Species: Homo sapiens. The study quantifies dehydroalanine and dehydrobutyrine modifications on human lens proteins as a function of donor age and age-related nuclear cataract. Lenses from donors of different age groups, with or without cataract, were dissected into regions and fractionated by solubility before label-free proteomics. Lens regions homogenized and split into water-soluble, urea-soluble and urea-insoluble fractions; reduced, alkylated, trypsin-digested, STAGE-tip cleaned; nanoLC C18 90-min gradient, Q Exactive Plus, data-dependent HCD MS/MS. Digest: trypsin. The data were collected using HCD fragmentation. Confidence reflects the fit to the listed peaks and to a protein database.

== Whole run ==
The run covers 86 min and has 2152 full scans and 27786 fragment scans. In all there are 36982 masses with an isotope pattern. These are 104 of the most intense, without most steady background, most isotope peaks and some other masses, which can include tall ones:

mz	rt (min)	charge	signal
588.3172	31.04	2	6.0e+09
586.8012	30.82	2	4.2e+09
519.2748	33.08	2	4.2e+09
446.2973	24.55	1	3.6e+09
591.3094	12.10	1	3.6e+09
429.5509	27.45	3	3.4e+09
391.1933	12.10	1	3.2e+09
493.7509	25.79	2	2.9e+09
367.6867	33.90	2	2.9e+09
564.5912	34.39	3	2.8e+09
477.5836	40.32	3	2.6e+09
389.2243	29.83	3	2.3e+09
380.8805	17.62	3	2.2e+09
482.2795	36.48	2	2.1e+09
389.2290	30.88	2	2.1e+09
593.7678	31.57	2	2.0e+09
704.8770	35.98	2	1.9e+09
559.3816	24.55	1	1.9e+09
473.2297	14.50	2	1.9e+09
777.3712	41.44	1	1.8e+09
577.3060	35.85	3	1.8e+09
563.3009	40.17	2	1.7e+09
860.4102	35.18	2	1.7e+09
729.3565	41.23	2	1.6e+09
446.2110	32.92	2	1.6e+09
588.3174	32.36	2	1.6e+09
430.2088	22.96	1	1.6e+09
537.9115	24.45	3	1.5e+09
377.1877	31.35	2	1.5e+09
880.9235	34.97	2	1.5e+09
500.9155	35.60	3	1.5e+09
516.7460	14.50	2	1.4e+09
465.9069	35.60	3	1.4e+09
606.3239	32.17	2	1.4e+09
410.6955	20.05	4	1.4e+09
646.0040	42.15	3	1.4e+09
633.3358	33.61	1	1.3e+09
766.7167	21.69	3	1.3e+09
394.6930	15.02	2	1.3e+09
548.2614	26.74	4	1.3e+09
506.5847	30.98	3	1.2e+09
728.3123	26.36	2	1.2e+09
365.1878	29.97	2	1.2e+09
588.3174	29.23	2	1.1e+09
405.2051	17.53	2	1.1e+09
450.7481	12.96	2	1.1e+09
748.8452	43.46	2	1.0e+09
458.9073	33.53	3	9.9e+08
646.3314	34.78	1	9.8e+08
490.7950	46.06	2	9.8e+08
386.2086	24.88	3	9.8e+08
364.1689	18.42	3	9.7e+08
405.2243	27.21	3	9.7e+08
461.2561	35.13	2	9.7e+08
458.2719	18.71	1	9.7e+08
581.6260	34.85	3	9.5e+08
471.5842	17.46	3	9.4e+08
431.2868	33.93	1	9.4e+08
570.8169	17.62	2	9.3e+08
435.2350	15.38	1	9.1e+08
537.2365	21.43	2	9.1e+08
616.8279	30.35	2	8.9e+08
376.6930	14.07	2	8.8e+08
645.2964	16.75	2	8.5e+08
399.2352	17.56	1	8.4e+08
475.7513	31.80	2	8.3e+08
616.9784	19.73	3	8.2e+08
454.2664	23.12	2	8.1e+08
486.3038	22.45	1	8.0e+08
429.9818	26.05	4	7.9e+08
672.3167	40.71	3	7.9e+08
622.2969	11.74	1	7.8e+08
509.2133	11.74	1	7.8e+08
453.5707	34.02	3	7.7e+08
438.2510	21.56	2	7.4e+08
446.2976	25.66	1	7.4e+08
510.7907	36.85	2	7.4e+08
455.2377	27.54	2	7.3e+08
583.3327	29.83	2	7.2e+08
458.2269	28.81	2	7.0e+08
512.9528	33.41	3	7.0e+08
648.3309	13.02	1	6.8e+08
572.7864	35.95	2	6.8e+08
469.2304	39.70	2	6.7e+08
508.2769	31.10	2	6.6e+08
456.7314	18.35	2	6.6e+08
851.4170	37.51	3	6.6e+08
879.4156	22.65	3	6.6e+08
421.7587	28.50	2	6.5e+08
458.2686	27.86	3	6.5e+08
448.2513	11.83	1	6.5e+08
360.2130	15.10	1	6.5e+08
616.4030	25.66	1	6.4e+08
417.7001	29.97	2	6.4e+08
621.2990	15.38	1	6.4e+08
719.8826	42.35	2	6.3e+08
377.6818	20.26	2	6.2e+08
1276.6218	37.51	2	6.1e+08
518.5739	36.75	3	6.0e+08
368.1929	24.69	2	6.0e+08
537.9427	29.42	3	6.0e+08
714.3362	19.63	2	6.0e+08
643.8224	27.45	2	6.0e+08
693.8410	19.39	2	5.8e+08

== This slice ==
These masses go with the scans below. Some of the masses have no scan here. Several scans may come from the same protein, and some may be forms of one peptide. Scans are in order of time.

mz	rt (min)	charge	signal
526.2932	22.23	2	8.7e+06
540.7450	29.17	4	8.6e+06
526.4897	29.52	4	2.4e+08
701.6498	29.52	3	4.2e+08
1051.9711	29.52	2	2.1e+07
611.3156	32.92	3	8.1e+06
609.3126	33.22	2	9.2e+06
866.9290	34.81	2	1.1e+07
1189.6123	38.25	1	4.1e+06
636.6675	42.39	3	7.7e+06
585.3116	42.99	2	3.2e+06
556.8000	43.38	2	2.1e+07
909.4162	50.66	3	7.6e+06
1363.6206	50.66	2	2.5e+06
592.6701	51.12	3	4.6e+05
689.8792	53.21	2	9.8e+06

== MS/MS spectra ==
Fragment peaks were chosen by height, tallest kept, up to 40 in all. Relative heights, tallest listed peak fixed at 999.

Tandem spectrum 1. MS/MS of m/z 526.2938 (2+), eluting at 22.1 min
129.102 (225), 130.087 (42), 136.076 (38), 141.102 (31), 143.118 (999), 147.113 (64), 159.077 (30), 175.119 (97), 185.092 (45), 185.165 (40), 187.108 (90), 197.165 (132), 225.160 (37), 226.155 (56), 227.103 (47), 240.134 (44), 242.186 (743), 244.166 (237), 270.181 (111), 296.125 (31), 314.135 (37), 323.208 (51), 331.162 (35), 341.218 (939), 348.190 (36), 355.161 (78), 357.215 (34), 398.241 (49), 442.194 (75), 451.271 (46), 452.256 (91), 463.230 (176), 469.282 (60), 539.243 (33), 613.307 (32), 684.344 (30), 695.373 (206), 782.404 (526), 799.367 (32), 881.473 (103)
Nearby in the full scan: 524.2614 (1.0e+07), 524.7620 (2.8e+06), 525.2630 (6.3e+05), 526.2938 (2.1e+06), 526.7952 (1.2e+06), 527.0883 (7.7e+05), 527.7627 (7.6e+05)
Peak identities: y1-18 (129.102); y1-17 (130.087); a1 (143.118); y1 (147.113); int SP (185.092); int VS (187.108); y2-18 (226.155); int PE (227.103); a2 (242.186); y2 (244.166); b2 (270.181); int SPE-18 (296.125); int SPE (314.135); y3-18 (323.208); y3 (341.218); y6^2+ (348.190); int PEQ (355.161); b3 (357.215); int SPEQ (442.194); y4 (469.282); y6 (695.373); y7 (782.404); y8 (881.473)
Putative peptide: [Carbamidomethyl]-LVSPEQPPK
How sure: 90%

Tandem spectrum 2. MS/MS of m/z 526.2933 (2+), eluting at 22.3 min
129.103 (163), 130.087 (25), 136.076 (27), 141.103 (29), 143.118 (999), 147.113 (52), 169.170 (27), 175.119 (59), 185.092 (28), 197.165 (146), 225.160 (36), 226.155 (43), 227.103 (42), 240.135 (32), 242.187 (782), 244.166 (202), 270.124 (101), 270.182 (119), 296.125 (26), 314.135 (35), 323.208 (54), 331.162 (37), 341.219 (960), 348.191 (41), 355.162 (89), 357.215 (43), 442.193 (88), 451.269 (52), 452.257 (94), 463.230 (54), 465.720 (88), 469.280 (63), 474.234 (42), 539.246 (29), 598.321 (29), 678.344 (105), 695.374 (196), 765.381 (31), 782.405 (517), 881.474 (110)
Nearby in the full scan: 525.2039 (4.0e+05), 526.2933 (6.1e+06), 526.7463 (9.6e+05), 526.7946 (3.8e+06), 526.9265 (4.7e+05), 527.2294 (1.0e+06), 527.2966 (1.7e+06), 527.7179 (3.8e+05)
Same precursor as scan 1 and at about the same time. The peaks in common include that scan's y1, y2, y3, y4, y6, y6^2+, y7 and y8.
Peak identities: y1-18 (129.103); y1-17 (130.087); a1 (143.118); y1 (147.113); int SP (185.092); y2-18 (226.155); int PE (227.103); a2 (242.187); y2 (244.166); b2 (270.182); int SPE-18 (296.125); int SPE (314.135); y3-18 (323.208); y3 (341.219); y6^2+ (348.191); int PEQ (355.162); b3 (357.215); int SPEQ (442.193); y4-18 (451.269); y4 (469.280); y5 (598.321); y6-17 (678.344); y6 (695.374); y7-17 (765.381); y7 (782.405); y8 (881.474)
Putative peptide: [Carbamidomethyl]-LVSPEQPPK
How sure: 90%

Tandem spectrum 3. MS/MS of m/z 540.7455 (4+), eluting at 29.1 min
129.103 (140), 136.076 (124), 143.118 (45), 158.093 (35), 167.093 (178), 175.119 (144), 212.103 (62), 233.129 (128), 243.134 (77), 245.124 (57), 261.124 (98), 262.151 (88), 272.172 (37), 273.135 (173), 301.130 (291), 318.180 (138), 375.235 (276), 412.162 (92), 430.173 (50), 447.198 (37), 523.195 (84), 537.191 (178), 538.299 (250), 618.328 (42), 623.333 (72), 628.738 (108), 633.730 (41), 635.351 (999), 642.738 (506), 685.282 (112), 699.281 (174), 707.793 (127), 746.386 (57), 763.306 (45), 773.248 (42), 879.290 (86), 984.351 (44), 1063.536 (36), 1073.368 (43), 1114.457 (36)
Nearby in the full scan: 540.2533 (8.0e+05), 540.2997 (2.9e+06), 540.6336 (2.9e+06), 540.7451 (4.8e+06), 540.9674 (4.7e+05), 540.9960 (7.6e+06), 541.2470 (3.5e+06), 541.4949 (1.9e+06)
Peak identities: immonium Y (136.076); y1-17 (158.093); y1 (175.119); int PN (212.103); int PY-28 (233.129); y2-17 (245.124); int PY (261.124); y2 (262.151); a2 (273.135); b2 (301.130); y5^2+ (318.180); y3 (375.235); b3-18 (412.162); b3 (430.173); b8^2+ (537.191); y4 (538.299); y5-17 (618.328); b10-18^2+ (633.730); y5 (635.351); b10^2+ (642.738); b11^2+ (699.281); y6-17 (746.386); b12^2+ (763.306); b7 (879.290); b8 (1073.368)
Putative peptide: HYEC[Carbamidomethyl]SSDH[Carbamidomethyl]PNLQPYLSR
How sure: 75%
Could also be: something unlisted, 25%

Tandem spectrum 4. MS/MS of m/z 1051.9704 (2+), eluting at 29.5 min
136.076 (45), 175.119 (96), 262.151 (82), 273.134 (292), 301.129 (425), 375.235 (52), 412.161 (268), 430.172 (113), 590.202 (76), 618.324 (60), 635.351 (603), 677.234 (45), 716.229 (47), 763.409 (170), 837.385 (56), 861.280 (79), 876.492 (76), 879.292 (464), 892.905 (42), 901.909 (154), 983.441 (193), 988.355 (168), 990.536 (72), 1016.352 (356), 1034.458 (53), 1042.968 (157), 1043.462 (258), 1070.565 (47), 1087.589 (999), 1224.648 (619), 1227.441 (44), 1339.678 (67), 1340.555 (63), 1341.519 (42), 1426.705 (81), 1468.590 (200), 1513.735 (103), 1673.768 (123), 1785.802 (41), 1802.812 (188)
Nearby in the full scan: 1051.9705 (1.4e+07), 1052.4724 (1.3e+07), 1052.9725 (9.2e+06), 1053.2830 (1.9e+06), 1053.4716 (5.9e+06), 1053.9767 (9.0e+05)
Peak identities: immonium Y (136.076); y1 (175.119); y2 (262.151); a2 (273.134); b2 (301.129); y3 (375.235); b3-18 (412.161); b3 (430.172); b4 (590.202); y5-17 (618.324); y5 (635.351); b5 (677.234); y6 (763.409); y14^2+ (837.385); b7-18 (861.280); y7 (876.492); b7 (879.292); y15-18^2+ (892.905); y15^2+ (901.909); y16^2+ (983.441); a8 (988.355); y8 (990.536); b8 (1016.352); precursor-18^2+ (1042.968); precursor-17^2+ (1043.462); y9-17 (1070.565); y9 (1087.589); y10 (1224.648); b10 (1227.441); y11 (1339.678); y12 (1426.705); b12 (1468.590); y13 (1513.735); y14 (1673.768); y15 (1802.812)
Putative peptide: HYEC[Carbamidomethyl]SSDHPNLQPYLSR
How sure: 99%

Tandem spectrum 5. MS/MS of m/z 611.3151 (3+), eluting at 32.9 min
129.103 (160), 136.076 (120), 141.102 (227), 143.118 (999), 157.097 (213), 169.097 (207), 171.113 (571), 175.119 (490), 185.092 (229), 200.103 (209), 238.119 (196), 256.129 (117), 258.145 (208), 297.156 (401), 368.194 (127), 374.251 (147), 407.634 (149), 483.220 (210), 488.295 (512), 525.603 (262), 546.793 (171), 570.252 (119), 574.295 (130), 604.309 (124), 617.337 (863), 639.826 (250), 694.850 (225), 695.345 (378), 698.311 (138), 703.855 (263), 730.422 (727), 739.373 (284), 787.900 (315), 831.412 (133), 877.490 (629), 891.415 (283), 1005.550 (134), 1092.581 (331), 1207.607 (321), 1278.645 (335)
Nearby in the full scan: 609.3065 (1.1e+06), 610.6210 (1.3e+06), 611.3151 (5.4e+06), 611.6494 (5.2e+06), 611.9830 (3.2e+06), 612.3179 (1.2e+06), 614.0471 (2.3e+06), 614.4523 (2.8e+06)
Peak identities: int PA-28 (141.102); a2 (143.118); int SP-28 (157.097); int PA (169.097); b2 (171.113); y1 (175.119); int SP (185.092); int AQ (200.103); int SPA-18 (238.119); int SPA (256.129); b3 (258.145); int PAQ (297.156); int PAQA (368.194); y3 (374.251); int PAQAD (483.220); y4 (488.295); y14^3+ (525.603); y9^2+ (546.793); int PAQADS (570.252); y10^2+ (604.309); y5 (617.337); y11^2+ (639.826); y12-18^2+ (694.850); y12-17^2+ (695.345); y12^2+ (703.855); y6 (730.422); y13^2+ (739.373); y14^2+ (787.900); y15^2+ (831.412); y7 (877.490); y8 (1005.550); y9 (1092.581); y10 (1207.607); y11 (1278.645)
Putative peptide: GLSPAQADSQFLENAKR
How sure: 99%

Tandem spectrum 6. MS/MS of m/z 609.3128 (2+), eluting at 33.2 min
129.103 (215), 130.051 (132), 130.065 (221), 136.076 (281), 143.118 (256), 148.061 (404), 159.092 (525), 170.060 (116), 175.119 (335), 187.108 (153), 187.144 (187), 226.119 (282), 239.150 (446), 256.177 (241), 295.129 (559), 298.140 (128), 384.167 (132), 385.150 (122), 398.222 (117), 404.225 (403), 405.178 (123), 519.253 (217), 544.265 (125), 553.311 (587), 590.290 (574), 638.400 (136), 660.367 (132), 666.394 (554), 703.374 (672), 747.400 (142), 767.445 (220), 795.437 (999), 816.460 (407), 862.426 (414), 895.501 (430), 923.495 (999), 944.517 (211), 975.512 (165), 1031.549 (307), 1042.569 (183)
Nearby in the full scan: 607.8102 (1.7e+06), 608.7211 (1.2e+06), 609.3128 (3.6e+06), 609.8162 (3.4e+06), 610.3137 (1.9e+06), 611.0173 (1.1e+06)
Peak identities: y1-18 (130.051); y1 (148.061); b2-17 (239.150); b2 (256.177); y2 (295.129); int PAE (298.140); b7^2+ (398.222); y3-18 (405.178); b5 (553.311); a6 (638.400); b6 (666.394); a7 (767.445); b7 (795.437); a8 (895.501); b8 (923.495)
Putative peptide: VRPAELEQFE
How sure: 99%

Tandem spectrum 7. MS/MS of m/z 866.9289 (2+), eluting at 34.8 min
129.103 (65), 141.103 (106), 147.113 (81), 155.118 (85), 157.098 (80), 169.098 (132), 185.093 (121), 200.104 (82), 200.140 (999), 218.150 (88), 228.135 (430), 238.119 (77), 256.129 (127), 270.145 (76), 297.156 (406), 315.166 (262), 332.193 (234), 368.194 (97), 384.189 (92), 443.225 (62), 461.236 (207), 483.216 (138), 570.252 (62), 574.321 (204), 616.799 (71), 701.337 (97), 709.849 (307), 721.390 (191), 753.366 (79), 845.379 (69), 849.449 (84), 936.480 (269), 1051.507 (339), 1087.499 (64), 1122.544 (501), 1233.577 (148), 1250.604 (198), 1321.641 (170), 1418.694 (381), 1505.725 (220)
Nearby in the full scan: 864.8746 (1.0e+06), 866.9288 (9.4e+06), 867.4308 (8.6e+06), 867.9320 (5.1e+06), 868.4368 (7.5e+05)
Peak identities: y1-18 (129.103); int PA-28 (141.103); y1 (147.113); int SP-28 (157.098); int PA (169.098); int SP (185.093); int AQ (200.104); a2 (200.140); y2 (218.150); b2 (228.135); int SPA-18 (238.119); int SPA (256.129); b3-18 (297.156); b3 (315.166); y3 (332.193); int PAQA (368.194); int SPAQ (384.189); y4-18 (443.225); y4 (461.236); int PAQADS (570.252); y5 (574.321); y11-18^2+ (616.799); y13-17^2+ (701.337); y13^2+ (709.849); y6 (721.390); y14^2+ (753.366); y7 (849.449); y8 (936.480); y9 (1051.507); y10 (1122.544); y11-17 (1233.577); y11 (1250.604); y12 (1321.641); y13 (1418.694); y14 (1505.725)
Putative peptide: [Carbamidomethyl]-GLSPAQADSQFLENAK
How sure: 60%
Could also be: something unlisted, 40%

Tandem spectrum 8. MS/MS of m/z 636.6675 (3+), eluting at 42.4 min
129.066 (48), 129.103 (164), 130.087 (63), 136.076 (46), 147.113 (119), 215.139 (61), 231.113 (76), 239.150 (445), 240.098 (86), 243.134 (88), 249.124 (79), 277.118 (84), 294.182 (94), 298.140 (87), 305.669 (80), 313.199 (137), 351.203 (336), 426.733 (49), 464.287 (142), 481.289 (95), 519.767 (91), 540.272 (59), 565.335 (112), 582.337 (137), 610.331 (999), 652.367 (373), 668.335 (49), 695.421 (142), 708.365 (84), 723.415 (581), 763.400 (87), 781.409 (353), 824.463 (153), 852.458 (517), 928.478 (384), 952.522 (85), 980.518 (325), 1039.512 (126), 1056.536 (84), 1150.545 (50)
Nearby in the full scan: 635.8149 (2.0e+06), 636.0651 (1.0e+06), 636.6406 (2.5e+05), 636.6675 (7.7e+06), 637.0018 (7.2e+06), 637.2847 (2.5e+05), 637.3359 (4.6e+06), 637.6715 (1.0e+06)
Peak identities: a1 (129.103); y1-17 (130.087); y1 (147.113); int TI (215.139); int EL (243.134); int FE-28 (249.124); int FE (277.118); y2 (294.182); int PAE (298.140); b5^2+ (305.669); b2 (313.199); y3 (351.203); b7^2+ (426.733); y4 (464.287); b4 (481.289); y9-18^2+ (519.767); y5 (565.335); a5 (582.337); b5 (610.331); y6 (652.367); a6 (695.421); b6 (723.415); y7-18 (763.400); y7 (781.409); a7 (824.463); b7 (852.458); y8 (928.478); a8 (952.522); b8 (980.518); y9-17 (1039.512); y9 (1056.536)
Putative peptide: [Carbamidomethyl]-VRPAELEQFESTIGFK
How sure: 70%
Could also be: something unlisted, 30%

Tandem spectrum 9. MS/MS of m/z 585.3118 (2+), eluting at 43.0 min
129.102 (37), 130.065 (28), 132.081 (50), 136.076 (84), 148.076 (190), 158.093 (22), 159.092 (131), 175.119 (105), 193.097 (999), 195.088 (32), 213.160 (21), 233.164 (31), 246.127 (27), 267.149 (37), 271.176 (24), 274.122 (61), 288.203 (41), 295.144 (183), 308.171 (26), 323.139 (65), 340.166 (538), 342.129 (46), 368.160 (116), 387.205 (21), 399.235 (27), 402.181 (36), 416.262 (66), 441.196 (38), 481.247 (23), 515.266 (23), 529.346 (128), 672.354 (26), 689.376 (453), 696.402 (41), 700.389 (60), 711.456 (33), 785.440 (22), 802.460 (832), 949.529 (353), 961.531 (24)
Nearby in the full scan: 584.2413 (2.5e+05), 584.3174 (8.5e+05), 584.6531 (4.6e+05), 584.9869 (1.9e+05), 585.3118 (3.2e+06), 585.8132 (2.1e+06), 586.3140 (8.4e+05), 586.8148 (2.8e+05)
Peak identities: immonium Y (136.076); y1-17 (158.093); y1 (175.119); a1 (193.097); int LC[Carbamidomethyl]-28 (246.127); y2-17 (271.176); int LC[Carbamidomethyl] (274.122); y2 (288.203); a2 (340.166); b2 (368.160); int LC[Carbamidomethyl]L (387.205); y3-17 (399.235); int C[Carbamidomethyl]LQ (402.181); y3 (416.262); b3 (481.247); int LC[Carbamidomethyl]LQ (515.266); y4 (529.346); y5-17 (672.354); y5 (689.376); y6-17 (785.440); y6 (802.460); y7 (949.529)
Putative peptide: [Carbamidomethyl]-YFLC[Carbamidomethyl]LQLR
How sure: 85%
Could also be: something unlisted, 15%

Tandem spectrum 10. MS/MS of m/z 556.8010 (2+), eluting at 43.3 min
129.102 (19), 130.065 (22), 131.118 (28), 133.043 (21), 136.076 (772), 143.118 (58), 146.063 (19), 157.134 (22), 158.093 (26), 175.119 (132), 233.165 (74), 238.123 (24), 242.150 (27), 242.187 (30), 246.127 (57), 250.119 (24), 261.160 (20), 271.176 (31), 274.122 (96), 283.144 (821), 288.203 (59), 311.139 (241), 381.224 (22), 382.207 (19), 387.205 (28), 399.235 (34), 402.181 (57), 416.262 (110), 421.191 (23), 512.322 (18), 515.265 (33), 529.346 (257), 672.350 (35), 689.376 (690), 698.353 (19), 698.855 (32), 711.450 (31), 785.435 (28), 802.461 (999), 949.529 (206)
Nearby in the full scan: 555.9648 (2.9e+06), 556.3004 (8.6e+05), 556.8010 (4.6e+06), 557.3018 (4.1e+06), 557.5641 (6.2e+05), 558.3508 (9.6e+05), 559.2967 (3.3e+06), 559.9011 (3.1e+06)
Against scan 9, this peptide measures about 57.02 Da lighter. Shared peaks include that scan's y1, y2, y3, y4, y5, y6 and y7. Moved by the same mass: that scan's b2 to 311.139.
Peak identities: immonium C(cam) (133.043); immonium Y (136.076); y1-17 (158.093); y1 (175.119); int FL-28 (233.165); int LQ (242.150); int LC[Carbamidomethyl]-28 (246.127); int FL (261.160); y2-17 (271.176); int LC[Carbamidomethyl] (274.122); a2 (283.144); y2 (288.203); b2 (311.139); int LC[Carbamidomethyl]L (387.205); y3-17 (399.235); int C[Carbamidomethyl]LQ (402.181); y3 (416.262); int FLC[Carbamidomethyl] (421.191); y4-17 (512.322); int LC[Carbamidomethyl]LQ (515.265); y4 (529.346); y5-17 (672.350); y5 (689.376); y6-17 (785.435); y6 (802.461); y7 (949.529)
Putative peptide: YFLC[Carbamidomethyl]LQLR
How sure: 99%

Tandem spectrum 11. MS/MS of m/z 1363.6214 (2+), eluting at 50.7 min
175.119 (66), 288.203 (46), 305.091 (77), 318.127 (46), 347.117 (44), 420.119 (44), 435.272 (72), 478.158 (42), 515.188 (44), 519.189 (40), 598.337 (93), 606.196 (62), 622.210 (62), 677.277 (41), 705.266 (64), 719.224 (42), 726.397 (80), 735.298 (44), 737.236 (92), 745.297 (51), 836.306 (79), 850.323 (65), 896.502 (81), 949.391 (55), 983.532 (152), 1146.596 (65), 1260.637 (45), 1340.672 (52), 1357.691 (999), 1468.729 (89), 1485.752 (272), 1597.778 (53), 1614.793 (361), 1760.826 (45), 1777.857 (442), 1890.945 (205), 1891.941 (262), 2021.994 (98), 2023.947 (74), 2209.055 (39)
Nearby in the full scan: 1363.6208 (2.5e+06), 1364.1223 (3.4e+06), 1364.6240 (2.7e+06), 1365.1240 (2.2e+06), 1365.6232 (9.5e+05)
Peak identities: y1 (175.119); y2 (288.203); int SGC[Carbamidomethyl] (305.091); int WM (318.127); int C[Carbamidomethyl]W (347.117); int DSGC[Carbamidomethyl] (420.119); y3 (435.272); int C[Carbamidomethyl]WM (478.158); b5 (519.189); y4 (598.337); a6 (677.277); b6 (705.266); y5 (726.397); b7 (836.306); y7 (896.502); b8 (949.391); y8 (983.532); y9 (1146.596); y10 (1260.637); y11-17 (1340.672); y11 (1357.691); y12-17 (1468.729); y12 (1485.752); y13-17 (1597.778); y13 (1614.793); y14-17 (1760.826); y14 (1777.857); y15 (1890.945); y15 isotope (1891.941); y16 (2021.994)
Putative peptide: VDSGC[Carbamidomethyl]WMLYEQPNYSGLQYFLR
How sure: 99%

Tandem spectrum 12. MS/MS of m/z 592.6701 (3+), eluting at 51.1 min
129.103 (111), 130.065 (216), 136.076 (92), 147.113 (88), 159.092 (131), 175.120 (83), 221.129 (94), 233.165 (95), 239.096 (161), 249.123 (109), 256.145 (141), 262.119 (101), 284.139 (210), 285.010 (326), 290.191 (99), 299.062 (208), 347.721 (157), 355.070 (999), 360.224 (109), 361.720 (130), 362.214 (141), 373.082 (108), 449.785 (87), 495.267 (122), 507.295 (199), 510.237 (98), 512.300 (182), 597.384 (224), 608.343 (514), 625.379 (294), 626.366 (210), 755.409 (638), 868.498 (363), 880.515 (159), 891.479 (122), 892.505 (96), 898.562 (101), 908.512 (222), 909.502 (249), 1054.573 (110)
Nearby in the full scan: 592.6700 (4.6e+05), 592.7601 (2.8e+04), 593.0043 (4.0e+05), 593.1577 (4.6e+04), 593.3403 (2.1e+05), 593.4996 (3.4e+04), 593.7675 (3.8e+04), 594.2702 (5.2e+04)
Peak identities: y1-18 (129.103); y1 (147.113); immonium W (159.092); int FT-28 (221.129); int FT (249.123); int PW-28 (256.145); int FN (262.119); int PW (284.139); y3 (360.224); b6^2+ (361.720); b4-17 (495.267); y4 (507.295); int FTFN (510.237); b4 (512.300); a5 (597.384); y5 (608.343); b5 (625.379); y6 (755.409); y7 (868.498); a7 (880.515); b7-17 (891.479); b7 (908.512); y8 (1054.573)
Putative peptide: QLRNLPWLFTFNVK
How sure: 99%

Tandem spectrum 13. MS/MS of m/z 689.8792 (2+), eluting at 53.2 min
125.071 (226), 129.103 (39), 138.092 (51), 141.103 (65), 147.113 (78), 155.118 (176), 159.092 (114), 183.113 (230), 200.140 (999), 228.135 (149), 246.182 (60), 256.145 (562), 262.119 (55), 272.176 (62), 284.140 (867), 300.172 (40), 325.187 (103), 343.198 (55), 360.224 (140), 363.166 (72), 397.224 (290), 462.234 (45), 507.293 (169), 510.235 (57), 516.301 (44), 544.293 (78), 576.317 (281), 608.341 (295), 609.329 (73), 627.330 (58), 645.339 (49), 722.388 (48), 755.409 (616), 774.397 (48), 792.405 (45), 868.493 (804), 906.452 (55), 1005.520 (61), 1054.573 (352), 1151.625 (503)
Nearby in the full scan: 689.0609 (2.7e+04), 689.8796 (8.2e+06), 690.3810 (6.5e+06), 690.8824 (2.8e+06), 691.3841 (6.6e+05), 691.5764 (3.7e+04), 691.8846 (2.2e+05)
Against scan 12, this peptide measures about 397.24 Da lighter. The peaks in common include scan 12's y1, y3, y4, y5, y6, y7 and y8. Shifted by that mass: scan 12's b5 to 228.135 (b2 here).
Peak identities: y1-18 (129.103); y1 (147.113); immonium W (159.092); a2 (200.140); b2 (228.135); y2 (246.182); int PW-28 (256.145); int FN (262.119); int WL-28 (272.176); int PW (284.140); int WL (300.172); b3 (325.187); y3-17 (343.198); y3 (360.224); int TFN (363.166); int LPW (397.224); int TFNV (462.234); y4 (507.293); int FTFN (510.235); int PWLF (544.293); y9^2+ (576.317); y5 (608.341); int PWLFT (645.339); y6 (755.409); int PWLFTF (792.405); y7 (868.493); y8 (1054.573); y9 (1151.625)
Putative peptide: NLPWLFTFNVK
How sure: 99%

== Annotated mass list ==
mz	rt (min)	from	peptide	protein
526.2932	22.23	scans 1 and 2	[Carbamidomethyl]-LVSPEQPPK	EPB41L2
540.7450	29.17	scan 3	HYEC[Carbamidomethyl]SSDH[Carbamidomethyl]PNLQPYLSR (uncertain)	CRYGD, if the peptide is right
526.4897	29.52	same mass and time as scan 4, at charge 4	HYEC[Carbamidomethyl]SSDHPNLQPYLSR	CRYGD
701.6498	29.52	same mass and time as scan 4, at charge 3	HYEC[Carbamidomethyl]SSDHPNLQPYLSR	CRYGD
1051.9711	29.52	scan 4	HYEC[Carbamidomethyl]SSDHPNLQPYLSR	CRYGD
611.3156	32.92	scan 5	GLSPAQADSQFLENAKR	EPB41L2
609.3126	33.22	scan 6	VRPAELEQFE	EPB41L2
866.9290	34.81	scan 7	[Carbamidomethyl]-GLSPAQADSQFLENAK (uncertain)	EPB41L2, if the peptide is right
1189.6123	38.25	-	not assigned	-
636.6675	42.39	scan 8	[Carbamidomethyl]-VRPAELEQFESTIGFK (uncertain)	EPB41L2, if the peptide is right
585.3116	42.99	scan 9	[Carbamidomethyl]-YFLC[Carbamidomethyl]LQLR	EPB41L2
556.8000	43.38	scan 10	YFLC[Carbamidomethyl]LQLR	EPB41L2
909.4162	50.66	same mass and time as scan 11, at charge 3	VDSGC[Carbamidomethyl]WMLYEQPNYSGLQYFLR	CRYGD
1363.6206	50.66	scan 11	VDSGC[Carbamidomethyl]WMLYEQPNYSGLQYFLR	CRYGD
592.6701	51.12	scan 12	QLRNLPWLFTFNVK	EPB41L2
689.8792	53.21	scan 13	NLPWLFTFNVK	EPB41L2

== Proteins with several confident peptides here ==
- Scans 1, 2, 5, 6, 9, 10, 12 and 13: 6 peptides of Band 4.1-like protein 2 (EPB41L2, O43491). These scans cover residues 282-295, 311-318, 384-400, 459-468 and 497-505 of its 1005 residues. Scans 7 and 8 may belong here too.
- Scans 4 and 11: 2 peptides of Gamma-crystallin D (CRYGD, P07320). These scans cover residues 16-32 and 38-59 of its 174 residues. Scan 3 may belong here too.